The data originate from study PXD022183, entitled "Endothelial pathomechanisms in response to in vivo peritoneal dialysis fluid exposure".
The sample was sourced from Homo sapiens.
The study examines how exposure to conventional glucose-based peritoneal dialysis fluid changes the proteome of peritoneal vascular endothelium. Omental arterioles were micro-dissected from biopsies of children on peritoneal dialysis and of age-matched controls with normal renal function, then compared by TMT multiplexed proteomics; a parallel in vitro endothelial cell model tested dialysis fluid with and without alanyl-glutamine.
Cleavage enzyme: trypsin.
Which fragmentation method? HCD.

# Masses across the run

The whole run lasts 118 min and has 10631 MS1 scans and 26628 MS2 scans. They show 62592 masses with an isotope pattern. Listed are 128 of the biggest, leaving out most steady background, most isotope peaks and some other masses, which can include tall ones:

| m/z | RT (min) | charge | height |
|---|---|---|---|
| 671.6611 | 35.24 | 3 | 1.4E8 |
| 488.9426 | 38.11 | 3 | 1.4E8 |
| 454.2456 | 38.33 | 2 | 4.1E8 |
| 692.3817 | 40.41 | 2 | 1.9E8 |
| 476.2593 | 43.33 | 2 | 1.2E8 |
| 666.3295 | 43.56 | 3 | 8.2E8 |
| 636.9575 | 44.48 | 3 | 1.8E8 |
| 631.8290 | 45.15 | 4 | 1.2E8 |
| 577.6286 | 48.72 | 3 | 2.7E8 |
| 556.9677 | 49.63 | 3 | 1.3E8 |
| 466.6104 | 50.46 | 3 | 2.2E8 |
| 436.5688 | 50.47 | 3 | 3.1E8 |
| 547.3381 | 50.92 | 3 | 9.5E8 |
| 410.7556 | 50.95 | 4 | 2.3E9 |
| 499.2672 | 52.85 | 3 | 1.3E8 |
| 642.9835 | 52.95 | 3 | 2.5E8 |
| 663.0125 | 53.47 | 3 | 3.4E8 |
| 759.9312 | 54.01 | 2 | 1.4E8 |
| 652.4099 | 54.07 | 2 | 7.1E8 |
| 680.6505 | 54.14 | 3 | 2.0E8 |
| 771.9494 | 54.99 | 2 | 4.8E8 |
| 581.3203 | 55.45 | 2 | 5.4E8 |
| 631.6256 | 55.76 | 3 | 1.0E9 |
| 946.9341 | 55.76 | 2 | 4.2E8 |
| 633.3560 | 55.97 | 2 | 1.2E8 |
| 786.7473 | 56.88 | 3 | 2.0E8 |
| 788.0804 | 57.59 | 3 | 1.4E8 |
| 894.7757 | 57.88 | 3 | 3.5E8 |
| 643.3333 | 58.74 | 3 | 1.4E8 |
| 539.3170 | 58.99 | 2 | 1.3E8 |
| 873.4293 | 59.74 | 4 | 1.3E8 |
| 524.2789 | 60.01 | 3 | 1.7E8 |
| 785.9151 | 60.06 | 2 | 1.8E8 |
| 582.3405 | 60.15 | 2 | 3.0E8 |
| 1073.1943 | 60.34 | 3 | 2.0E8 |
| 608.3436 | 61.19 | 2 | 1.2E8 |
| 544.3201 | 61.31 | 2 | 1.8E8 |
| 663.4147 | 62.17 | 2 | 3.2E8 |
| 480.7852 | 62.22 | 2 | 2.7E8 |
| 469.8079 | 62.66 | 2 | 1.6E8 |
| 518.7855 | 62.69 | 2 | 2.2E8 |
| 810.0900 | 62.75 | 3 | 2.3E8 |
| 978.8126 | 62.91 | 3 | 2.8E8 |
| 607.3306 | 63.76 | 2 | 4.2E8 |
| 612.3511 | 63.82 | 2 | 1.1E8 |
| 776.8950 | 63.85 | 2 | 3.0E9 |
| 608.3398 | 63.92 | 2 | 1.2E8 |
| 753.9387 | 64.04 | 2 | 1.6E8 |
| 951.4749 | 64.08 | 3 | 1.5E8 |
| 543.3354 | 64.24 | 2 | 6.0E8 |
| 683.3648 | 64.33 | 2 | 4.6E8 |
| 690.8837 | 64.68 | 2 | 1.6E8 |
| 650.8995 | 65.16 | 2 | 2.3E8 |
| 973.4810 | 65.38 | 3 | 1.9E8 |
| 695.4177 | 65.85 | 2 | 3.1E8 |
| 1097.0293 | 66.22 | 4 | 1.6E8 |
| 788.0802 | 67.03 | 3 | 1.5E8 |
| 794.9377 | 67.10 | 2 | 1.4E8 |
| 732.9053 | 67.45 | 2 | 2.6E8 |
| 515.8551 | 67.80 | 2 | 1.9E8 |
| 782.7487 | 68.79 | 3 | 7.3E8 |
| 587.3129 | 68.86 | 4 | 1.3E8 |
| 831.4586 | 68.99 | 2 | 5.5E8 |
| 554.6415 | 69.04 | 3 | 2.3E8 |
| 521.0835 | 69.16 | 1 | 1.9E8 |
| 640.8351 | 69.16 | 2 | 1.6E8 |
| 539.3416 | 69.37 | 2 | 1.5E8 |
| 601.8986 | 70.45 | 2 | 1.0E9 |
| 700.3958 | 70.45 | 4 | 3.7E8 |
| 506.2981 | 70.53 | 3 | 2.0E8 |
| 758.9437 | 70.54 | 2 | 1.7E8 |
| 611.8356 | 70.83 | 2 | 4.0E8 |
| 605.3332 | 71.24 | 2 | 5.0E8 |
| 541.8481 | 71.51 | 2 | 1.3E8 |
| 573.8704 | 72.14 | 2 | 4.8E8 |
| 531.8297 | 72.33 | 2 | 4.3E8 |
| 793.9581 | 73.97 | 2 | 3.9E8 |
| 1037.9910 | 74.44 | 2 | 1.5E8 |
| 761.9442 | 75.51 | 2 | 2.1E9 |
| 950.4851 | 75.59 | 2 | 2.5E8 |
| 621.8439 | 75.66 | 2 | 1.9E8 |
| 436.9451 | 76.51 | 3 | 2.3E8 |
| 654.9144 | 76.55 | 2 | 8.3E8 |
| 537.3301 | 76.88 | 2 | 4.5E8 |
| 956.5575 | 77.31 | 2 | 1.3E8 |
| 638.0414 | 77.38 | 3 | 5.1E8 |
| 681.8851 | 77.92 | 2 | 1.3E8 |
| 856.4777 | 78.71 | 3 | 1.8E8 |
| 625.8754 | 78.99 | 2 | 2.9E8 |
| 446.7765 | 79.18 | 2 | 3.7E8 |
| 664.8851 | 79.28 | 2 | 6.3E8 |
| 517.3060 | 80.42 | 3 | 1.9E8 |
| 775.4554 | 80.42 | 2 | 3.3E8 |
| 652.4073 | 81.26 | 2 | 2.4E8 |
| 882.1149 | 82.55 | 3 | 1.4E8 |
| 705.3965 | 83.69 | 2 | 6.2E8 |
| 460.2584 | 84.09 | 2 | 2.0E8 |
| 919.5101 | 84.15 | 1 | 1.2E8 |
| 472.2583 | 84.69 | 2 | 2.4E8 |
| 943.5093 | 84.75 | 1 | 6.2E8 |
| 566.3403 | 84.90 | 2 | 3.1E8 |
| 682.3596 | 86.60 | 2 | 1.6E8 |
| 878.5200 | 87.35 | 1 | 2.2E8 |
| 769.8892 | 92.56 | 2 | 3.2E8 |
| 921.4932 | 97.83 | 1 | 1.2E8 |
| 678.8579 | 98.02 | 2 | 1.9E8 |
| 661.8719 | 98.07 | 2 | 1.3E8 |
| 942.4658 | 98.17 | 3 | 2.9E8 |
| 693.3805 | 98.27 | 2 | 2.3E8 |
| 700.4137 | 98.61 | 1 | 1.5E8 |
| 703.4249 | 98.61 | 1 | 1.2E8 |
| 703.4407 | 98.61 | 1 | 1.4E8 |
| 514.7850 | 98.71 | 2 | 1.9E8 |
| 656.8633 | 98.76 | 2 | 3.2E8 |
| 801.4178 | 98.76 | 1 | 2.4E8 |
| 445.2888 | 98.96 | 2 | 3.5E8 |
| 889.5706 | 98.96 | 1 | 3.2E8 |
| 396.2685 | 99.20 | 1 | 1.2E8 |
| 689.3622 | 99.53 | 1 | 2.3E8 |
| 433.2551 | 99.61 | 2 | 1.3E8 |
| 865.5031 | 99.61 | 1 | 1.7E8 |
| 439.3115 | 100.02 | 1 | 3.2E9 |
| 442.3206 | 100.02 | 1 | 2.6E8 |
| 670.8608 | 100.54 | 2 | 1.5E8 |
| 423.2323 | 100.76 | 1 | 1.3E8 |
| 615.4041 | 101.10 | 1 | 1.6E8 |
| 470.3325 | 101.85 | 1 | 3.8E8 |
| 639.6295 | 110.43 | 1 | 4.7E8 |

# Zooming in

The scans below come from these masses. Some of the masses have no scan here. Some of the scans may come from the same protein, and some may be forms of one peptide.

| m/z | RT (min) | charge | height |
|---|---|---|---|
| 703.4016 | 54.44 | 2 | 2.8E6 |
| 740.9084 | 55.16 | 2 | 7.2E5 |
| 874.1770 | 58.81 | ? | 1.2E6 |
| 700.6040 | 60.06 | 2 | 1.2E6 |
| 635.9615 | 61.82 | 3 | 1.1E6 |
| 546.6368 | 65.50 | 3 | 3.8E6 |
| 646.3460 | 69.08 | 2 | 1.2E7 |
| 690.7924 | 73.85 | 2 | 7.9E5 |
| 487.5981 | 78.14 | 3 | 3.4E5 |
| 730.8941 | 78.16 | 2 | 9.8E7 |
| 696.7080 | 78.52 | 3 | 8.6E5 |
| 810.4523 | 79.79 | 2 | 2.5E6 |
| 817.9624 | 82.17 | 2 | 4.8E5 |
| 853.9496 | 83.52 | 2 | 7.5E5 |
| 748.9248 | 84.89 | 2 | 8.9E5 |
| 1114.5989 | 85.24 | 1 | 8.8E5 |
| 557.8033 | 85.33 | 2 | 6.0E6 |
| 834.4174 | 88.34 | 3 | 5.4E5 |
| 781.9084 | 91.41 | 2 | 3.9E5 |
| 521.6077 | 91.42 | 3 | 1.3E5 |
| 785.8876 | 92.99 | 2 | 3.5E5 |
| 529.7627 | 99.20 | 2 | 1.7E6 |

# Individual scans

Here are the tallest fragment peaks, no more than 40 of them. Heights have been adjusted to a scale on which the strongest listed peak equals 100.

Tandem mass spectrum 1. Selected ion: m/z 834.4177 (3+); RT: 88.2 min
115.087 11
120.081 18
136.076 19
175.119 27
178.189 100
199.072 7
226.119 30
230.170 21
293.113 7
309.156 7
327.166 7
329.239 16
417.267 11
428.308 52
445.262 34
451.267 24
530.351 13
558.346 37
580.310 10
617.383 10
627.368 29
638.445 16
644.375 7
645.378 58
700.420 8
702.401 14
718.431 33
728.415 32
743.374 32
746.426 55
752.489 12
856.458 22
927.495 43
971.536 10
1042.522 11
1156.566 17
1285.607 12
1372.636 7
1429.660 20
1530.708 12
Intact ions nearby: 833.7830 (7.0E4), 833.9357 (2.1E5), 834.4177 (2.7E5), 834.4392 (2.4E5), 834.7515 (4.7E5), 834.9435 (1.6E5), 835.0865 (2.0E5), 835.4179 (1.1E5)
Hits: no confident match

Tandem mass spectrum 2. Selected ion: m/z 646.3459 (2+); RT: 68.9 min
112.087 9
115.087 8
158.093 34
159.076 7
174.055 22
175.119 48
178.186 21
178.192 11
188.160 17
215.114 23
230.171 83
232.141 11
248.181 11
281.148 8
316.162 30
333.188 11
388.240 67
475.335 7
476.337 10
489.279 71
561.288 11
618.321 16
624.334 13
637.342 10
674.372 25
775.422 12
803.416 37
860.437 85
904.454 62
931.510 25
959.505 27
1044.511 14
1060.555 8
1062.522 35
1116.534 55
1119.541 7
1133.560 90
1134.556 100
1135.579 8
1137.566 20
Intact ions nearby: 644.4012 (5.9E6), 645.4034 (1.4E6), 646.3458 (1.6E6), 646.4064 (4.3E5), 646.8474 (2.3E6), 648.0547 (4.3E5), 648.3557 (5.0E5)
Hits: {"[+229.1629]-EW[+15.9949]IEGVTGR": "leaning"}
Fragment annotation:
imm(R-NH3)	112.087
y(1)-NH3	158.093
y(1)	175.119
y(2)-NH3	215.114
tag ion	230.171
y(2)	232.141
y(3)-NH3	316.162
y(3)	333.188
y(5)	489.279
b(2)	561.288
y(6)	618.321
p-H2O++	637.342
b(3)	674.372
a(4)	775.422
b(4)	803.416
b(5)	860.437
a(6)	931.510
b(6)	959.505
b(7)	1060.555

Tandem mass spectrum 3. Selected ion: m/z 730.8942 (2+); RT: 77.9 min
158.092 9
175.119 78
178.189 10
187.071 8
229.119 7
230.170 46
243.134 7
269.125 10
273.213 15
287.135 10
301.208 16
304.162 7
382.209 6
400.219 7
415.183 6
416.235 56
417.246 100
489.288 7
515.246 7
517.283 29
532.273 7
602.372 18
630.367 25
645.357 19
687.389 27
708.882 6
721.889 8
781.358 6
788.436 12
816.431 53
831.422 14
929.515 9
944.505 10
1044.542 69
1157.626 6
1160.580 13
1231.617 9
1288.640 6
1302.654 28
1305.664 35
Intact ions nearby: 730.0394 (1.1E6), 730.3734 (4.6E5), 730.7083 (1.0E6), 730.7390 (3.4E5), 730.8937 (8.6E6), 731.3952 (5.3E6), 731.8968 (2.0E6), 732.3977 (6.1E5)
Hits: {"[+229.1629]-ADTLGELDLER": "confident"}
Fragment annotation:
y(1)-NH3	158.092
y(1)	175.119
internal GE	187.071
internal LD	229.119
tag ion	230.170
internal EL	243.134
a(1)	273.213
y(2)-NH3	287.135
b(1)	301.208
y(2)	304.162
y(3)-NH3	400.219
internal GELD	415.183
b(2)	416.235
y(3)	417.246
a(3)	489.288
y(4)-NH3	515.246
b(3)	517.283
y(4)	532.273
a(4)	602.372
b(4)	630.367
y(5)	645.357
b(5)	687.389
p-H2O++	721.889
a(6)	788.436
b(6)	816.431
y(7)	831.422
b(7)	929.515
y(8)	944.505
b(8)	1044.542
b(9)	1157.626
y(10)	1160.580

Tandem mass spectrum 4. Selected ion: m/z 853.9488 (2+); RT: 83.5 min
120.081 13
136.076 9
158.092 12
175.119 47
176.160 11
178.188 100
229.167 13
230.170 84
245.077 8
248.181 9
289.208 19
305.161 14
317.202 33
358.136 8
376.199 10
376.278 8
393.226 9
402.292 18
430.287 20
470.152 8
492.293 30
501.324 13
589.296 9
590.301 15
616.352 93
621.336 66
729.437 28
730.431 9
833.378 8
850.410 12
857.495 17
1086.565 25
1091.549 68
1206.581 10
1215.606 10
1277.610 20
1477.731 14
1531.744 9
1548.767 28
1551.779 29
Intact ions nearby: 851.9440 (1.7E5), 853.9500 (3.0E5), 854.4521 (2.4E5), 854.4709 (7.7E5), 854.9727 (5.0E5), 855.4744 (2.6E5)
Hits: {"[+229.1629]-SLADLQNDEVAFR": "confident"}
Fragment annotation:
imm(F)	120.081
y(1)-NH3	158.092
y(1)	175.119
tag ion	230.170
internal DE	245.077
a(1)	289.208
y(2)-NH3	305.161
b(1)	317.202
internal QND	358.136
y(3)-NH3	376.199
y(3)	393.226
a(2)	402.292
b(2)	430.287
y(4)	492.293
b(3)	501.324
b(4)	616.352
y(5)	621.336
b(5)	729.437
y(7)-NH3	833.378
y(7)	850.410
b(6)	857.495
b(8)	1086.565
y(9)	1091.549
y(10)	1206.581
b(9)	1215.606
y(11)	1277.610

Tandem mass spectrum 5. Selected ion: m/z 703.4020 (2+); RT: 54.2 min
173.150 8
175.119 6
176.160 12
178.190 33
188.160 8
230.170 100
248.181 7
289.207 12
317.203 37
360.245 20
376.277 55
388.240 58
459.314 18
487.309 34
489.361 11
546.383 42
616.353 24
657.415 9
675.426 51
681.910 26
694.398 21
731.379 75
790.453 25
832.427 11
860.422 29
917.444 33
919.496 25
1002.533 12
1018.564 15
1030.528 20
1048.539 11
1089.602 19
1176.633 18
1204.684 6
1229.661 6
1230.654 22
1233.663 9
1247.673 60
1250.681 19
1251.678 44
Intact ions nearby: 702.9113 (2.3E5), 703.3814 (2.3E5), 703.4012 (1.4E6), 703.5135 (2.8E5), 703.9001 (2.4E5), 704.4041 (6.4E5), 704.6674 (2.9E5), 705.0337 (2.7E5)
Hits: {"[+229.1629]-SAVEDEGLK[+229.1629]": "confident"}
Fragment annotation:
tag ion	230.170
a(1)	289.207
b(1)	317.203
a(2)	360.245
y(1)	376.277
b(2)	388.240
a(3)	459.314
b(3)	487.309
y(2)	489.361
y(3)	546.383
b(4)	616.353
y(4)-H2O	657.415
y(4)	675.426
p-H2O++	694.398
b(5)	731.379
y(5)	790.453
a(6)	832.427
b(6)	860.422
b(7)	917.444
y(6)	919.496
a(8)	1002.533
y(7)	1018.564
b(8)	1030.528
y(8)	1089.602

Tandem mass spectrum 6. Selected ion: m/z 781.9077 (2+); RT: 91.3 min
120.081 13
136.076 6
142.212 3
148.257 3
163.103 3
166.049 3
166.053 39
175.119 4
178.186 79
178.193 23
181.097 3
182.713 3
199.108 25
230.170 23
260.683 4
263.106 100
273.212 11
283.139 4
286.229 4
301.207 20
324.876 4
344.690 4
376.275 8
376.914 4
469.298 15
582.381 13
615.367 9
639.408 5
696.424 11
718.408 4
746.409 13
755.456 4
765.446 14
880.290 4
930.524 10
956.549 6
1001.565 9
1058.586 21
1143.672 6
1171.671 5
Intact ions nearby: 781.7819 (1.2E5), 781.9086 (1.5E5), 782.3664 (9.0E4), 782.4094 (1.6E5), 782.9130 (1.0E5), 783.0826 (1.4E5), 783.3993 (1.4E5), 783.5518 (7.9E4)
Hits: {"[+229.1629]-APALGGSFAGLEPM[+15.9949]": "fairly confident", "[+229.1629]-APALGGSFAGLEP[+15.9949]M": "doubtful"}
Fragment annotation (top candidate):
imm(F)	120.081
y(1)	166.053
y(2)-CH4SO	199.108
tag ion	230.170
y(2)	263.106
a(1)	273.212
b(1)	301.207
b(3)	469.298
b(4)	582.381
b(5)	639.408
b(6)	696.424
b(7)-H2O	765.446
b(8)	930.524
b(9)	1001.565
b(10)	1058.586
a(11)	1143.672
b(11)	1171.671

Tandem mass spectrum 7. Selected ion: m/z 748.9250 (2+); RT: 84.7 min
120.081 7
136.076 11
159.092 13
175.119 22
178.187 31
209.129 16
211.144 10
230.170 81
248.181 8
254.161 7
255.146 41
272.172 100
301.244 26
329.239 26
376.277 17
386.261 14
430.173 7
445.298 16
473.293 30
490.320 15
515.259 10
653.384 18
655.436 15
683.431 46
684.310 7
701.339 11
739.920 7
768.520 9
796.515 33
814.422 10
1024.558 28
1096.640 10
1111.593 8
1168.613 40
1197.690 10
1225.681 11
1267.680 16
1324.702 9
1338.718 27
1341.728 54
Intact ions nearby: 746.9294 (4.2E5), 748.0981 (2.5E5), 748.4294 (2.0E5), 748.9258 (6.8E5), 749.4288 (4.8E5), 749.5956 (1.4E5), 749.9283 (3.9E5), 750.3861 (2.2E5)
Hits: {"[+229.1629]-VGSPIIWGGEPR": "confident"}
Fragment annotation:
imm(W)	159.092
y(1)	175.119
internal PI	211.144
tag ion	230.170
y(2)-H2O	254.161
y(2)-NH3	255.146
y(2)	272.172
a(1)	301.244
b(1)	329.239
b(2)	386.261
internal WGGE	430.173
a(3)	445.298
b(3)	473.293
y(5)	515.259
a(5)	655.436
b(5)	683.431
y(6)-NH3	684.310
y(6)	701.339
p-H2O++	739.920
a(6)	768.520
b(6)	796.515
y(7)	814.422
y(9)	1024.558
b(9)	1096.640
y(10)	1111.593
y(11)	1168.613
a(10)	1197.690
b(10)	1225.681

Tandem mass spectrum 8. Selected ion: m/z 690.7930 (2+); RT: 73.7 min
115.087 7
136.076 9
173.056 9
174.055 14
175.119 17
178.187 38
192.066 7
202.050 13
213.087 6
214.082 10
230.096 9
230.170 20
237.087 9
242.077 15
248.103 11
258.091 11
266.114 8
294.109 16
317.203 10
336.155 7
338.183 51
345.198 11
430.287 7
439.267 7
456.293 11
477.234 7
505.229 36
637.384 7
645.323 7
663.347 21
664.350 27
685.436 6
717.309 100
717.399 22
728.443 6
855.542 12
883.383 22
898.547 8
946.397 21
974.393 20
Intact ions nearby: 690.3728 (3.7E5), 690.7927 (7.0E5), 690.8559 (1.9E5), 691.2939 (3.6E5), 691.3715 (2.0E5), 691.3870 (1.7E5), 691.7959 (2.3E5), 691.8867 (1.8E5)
Hits: {"[+229.1629]-DC[+57.0215]PDPC[+57.0215]IGW[+31.9898]": "fairly confident"}
Fragment annotation:
tag ion	230.170
y(1)	237.087
y(2)	294.109
a(1)	317.203
b(1)	345.198
a(2)	477.234
b(2)	505.229
b(4)	717.309
a(6)	946.397
b(6)	974.393

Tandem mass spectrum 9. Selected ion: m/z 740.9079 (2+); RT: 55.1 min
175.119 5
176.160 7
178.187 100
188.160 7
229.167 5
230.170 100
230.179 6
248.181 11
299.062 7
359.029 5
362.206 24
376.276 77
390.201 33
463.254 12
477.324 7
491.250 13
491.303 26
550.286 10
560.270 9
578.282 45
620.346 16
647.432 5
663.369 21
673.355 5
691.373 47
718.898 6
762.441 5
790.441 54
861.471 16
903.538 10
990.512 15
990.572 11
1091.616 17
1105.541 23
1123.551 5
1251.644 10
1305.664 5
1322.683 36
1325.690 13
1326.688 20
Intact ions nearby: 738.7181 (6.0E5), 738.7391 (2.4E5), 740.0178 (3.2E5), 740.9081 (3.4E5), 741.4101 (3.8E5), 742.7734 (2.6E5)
Hits: {"[+229.1629]-C[+57.0215]TSIVAEDK[+229.1629]": "confident"}
Fragment annotation:
tag ion	230.170
a(1)	362.206
y(1)	376.276
b(1)	390.201
a(2)	463.254
b(2)	491.250
y(2)	491.303
a(3)	550.286
b(3)-H2O	560.270
b(3)	578.282
y(3)	620.346
a(4)	663.369
b(4)-H2O	673.355
b(4)	691.373
a(5)	762.441
b(5)	790.441
b(6)	861.471
y(6)	903.538
b(7)	990.512
y(7)	990.572
y(8)	1091.616
b(8)	1105.541

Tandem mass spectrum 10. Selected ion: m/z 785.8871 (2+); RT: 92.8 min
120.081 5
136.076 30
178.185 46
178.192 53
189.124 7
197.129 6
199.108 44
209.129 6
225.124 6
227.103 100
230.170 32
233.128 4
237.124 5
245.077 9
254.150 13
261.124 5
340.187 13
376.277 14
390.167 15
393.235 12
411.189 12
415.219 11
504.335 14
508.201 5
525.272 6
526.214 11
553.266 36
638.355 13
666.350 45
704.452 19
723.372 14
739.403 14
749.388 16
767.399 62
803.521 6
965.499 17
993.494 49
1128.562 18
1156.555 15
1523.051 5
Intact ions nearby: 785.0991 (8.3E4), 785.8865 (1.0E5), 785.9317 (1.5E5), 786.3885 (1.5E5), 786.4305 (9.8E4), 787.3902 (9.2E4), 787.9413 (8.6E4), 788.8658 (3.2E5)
Hits: {"[+229.1629]-YC[+57.0215]LTPEYPELG": "confident"}
Fragment annotation:
imm(Y)	136.076
y(2)	189.124
tag ion	230.170
internal PEL	340.187
internal PEY	390.167
b(1)	393.235
y(4)	415.219
a(2)	525.272
b(2)	553.266
a(3)	638.355
b(3)	666.350
a(4)	739.403
b(4)-H2O	749.388
b(4)	767.399
a(6)	965.499
b(6)	993.494
a(7)	1128.562
b(7)	1156.555

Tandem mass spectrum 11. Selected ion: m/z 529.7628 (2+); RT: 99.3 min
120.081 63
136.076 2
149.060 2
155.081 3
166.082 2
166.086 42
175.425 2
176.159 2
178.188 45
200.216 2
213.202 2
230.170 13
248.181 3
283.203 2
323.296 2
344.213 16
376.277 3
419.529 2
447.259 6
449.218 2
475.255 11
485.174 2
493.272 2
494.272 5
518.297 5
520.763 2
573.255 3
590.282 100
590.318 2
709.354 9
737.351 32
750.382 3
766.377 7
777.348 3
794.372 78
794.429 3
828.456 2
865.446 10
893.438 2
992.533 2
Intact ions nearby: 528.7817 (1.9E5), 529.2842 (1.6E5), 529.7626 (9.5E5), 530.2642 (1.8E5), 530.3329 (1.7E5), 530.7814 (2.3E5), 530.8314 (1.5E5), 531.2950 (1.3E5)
Hits: {"[+229.1629]-NMDFGVF": "confident"}
Fragment annotation:
imm(F)	120.081
y(1)	166.086
tag ion	230.170
b(1)	344.213
a(2)	447.259
b(2)	475.255
p-H2O++	520.763
b(3)-NH3	573.255
b(3)	590.282
a(4)	709.354
b(4)	737.351
a(5)	766.377
b(5)-NH3	777.348
b(5)	794.372
a(6)	865.446
b(6)	893.438

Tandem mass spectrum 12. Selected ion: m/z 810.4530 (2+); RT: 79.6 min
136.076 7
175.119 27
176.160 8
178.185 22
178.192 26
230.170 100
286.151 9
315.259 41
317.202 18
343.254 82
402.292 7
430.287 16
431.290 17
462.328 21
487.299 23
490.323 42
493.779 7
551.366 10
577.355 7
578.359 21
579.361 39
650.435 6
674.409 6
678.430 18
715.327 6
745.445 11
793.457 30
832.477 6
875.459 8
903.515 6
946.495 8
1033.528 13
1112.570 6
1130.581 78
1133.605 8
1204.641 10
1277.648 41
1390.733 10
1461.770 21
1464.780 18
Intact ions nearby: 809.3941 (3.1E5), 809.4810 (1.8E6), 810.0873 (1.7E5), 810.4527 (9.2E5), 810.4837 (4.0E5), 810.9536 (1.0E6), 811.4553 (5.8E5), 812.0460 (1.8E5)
Hits: {"[+229.1629]-LFPSASATEAIQR": "confident"}
Fragment annotation:
y(1)	175.119
tag ion	230.170
y(2)-NH3	286.151
a(1)	315.259
b(1)	343.254
a(2)	462.328
y(4)	487.299
b(2)	490.323
b(4)	674.409
b(5)	745.445
b(6)	832.477
y(8)	875.459
b(7)	903.515
y(9)	946.495
y(10)	1033.528
y(11)-H2O	1112.570
y(11)	1130.581
b(9)	1133.605
b(10)	1204.641
y(12)	1277.648

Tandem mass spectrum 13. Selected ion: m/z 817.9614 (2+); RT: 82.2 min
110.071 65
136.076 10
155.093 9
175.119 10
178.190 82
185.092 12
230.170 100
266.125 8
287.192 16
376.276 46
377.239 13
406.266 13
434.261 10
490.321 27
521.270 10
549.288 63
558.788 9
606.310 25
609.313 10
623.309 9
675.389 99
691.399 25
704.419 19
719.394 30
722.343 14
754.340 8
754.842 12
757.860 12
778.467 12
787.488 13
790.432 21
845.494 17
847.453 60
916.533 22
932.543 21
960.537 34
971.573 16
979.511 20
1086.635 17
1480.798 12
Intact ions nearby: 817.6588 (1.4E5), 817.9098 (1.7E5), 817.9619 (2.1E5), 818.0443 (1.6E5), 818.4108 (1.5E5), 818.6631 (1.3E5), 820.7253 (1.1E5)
Hits: {"[+229.1629]-GFDGLAGLP[+15.9949]GEK[+229.1629]": "leaning"}
Fragment annotation:
tag ion	230.170
b(1)	287.192
y(1)	376.276
a(2)	406.266
b(2)	434.261
b(3)	549.288
b(4)	606.310
y(4)	675.389
a(5)	691.399
b(5)	719.394
b(6)	790.432
y(6)	845.494
b(7)	847.453
y(7)	916.533
a(8)	932.543
b(8)	960.537
y(9)	1086.635

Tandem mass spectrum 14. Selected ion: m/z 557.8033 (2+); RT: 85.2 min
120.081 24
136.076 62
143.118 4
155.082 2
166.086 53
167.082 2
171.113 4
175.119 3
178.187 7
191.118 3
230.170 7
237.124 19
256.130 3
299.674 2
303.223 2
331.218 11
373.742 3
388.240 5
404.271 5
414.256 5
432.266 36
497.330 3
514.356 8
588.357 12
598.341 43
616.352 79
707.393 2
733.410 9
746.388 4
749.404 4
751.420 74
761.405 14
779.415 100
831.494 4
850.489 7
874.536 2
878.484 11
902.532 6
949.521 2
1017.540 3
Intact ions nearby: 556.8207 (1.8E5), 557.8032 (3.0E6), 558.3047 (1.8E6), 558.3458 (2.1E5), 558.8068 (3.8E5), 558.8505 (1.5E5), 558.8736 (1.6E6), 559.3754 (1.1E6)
Hits: {"[+229.1629]-TTPSYVAF": "confident"}
Fragment annotation:
imm(F)	120.081
imm(Y)	136.076
internal VA-CO	143.118
y(1)	166.086
internal VA	171.113
tag ion	230.170
y(2)	237.124
a(1)	303.223
b(1)	331.218
a(2)	404.271
b(2)-H2O	414.256
b(2)	432.266
a(4)	588.357
b(4)-H2O	598.341
b(4)	616.352
a(5)	751.420
b(5)-H2O	761.405
b(5)	779.415
a(6)	850.489
b(6)	878.484
b(7)	949.521

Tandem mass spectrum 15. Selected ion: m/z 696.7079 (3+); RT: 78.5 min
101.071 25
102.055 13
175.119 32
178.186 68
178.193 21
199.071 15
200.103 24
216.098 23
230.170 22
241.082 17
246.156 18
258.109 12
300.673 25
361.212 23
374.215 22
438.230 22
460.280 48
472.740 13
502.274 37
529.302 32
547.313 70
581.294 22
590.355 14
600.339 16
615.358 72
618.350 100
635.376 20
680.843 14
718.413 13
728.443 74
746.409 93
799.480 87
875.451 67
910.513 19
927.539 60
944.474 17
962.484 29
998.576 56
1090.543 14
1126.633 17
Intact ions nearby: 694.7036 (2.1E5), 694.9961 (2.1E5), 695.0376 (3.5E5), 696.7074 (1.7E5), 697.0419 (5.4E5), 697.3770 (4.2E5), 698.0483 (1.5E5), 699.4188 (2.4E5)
Hits: {"[+229.1629]-MVSAQESQAQAILQQAR": "confident"}
Fragment annotation:
imm(Q)	101.071
imm(E)	102.055
y(1)	175.119
internal AQ	200.103
internal SQ	216.098
tag ion	230.170
y(2)	246.156
internal QE	258.109
b(1)	361.212
y(3)	374.215
b(2)	460.280
y(4)	502.274
b(3)-H2O	529.302
b(3)	547.313
a(4)	590.355
b(4)-H2O	600.339
y(5)	615.358
b(4)	618.350
a(5)	718.413
y(6)	728.443
b(5)	746.409
y(7)	799.480
b(6)	875.451
y(8)-NH3	910.513
y(8)	927.539
b(7)-H2O	944.474
b(7)	962.484
y(9)	998.576
b(8)	1090.543
y(10)	1126.633

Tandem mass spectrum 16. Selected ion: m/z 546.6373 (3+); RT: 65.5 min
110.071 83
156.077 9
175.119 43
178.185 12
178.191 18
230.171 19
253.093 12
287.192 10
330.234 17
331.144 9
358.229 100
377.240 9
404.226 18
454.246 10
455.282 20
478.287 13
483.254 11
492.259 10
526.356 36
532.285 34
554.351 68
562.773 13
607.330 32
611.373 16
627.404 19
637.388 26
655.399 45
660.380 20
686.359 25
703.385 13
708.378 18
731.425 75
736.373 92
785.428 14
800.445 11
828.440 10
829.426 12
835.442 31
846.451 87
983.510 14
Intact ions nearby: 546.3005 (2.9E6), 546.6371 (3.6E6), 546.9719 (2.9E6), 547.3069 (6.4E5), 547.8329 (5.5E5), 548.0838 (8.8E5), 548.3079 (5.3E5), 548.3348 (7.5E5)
Hits: {"[+229.1629]-GAPVTHN[+0.9840]GC[+57.0215]LLLR": "confident"}
Fragment annotation:
imm(H)	110.071
y(1)	175.119
tag ion	230.171
internal HN[+0.9840]	253.093
b(1)	287.192
a(2)	330.234
internal GC[+57.0215]L	331.144
b(2)	358.229
b(7)++	454.246
b(3)	455.282
y(8)++	492.259
a(4)	526.356
b(4)	554.351
b(9)++	562.773
a(5)	627.404
b(5)-H2O	637.388
b(5)	655.399
y(6)	731.425
y(7)-NH3	829.426
y(7)	846.451
y(8)	983.510

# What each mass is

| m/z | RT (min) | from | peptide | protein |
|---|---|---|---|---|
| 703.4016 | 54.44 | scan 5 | [+229.1629]-SAVEDEGLK[+229.1629] | HSPA1A |
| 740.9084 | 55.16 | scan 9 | [+229.1629]-C[+57.0215]TSIVAEDK[+229.1629] | ASAH1 |
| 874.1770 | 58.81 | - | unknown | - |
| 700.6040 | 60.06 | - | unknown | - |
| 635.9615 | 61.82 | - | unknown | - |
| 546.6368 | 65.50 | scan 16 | [+229.1629]-GAPVTHN[+0.9840]GC[+57.0215]LLLR | RASIP1 |
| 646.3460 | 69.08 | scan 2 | [+229.1629]-EW[+15.9949]IEGVTGR (uncertain) | CNN1, if the peptide is right |
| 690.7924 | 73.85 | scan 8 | [+229.1629]-DC[+57.0215]PDPC[+57.0215]IGW[+31.9898] | ASAH1 |
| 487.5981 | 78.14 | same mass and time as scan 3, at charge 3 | [+229.1629]-ADTLGELDLER | ACOT1 (or a close relative) |
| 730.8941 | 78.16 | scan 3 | [+229.1629]-ADTLGELDLER | ACOT1 (or a close relative) |
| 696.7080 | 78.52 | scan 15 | [+229.1629]-MVSAQESQAQAILQQAR | COL5A1 |
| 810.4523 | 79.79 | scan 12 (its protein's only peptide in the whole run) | [+229.1629]-LFPSASATEAIQR | NLRX1 (rests on one peptide) |
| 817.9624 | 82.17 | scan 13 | [+229.1629]-GFDGLAGLP[+15.9949]GEK[+229.1629] (uncertain) | COL5A1, if the peptide is right |
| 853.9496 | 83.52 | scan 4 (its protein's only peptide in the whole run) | [+229.1629]-SLADLQNDEVAFR | RPS3A (rests on one peptide) |
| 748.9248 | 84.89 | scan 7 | [+229.1629]-VGSPIIWGGEPR | ACOT1 (or a close relative) |
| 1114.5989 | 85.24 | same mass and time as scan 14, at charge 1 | [+229.1629]-TTPSYVAF | HSPA1A (or a close relative) |
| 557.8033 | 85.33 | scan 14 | [+229.1629]-TTPSYVAF | HSPA1A (or a close relative) |
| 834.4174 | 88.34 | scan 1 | unknown | - |
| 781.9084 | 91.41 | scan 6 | [+229.1629]-APALGGSFAGLEPM[+15.9949] (site uncertain) | ACOT1 (or a close relative) |
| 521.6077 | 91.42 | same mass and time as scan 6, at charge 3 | [+229.1629]-APALGGSFAGLEPM[+15.9949] (site uncertain) | ACOT1 (or a close relative) |
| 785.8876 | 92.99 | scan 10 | [+229.1629]-YC[+57.0215]LTPEYPELG | CNN1 |
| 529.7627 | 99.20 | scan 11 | [+229.1629]-NMDFGVF | ASAH1 |

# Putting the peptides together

- Scans 3, 6 and 7: 3 peptides of Acyl-coenzyme A thioesterase 1 (ACOT1, Q86TX2). These scans cover residues 54-78 and 378-389 of its 421 residues. Each could also come from a close relative.
- Scans 5 and 14: 2 peptides of Heat shock 70 kDa protein 1A (HSPA1A, P0DMV8). These scans cover residues 37-44 and 551-559 of its 641 residues. 1 of the peptides could also come from a close relative.
- Scans 8, 9 and 11: 3 peptides of Acid ceramidase (ASAH1, Q13510). These scans cover residues 143-151, 160-166 and 387-395 of its 395 residues.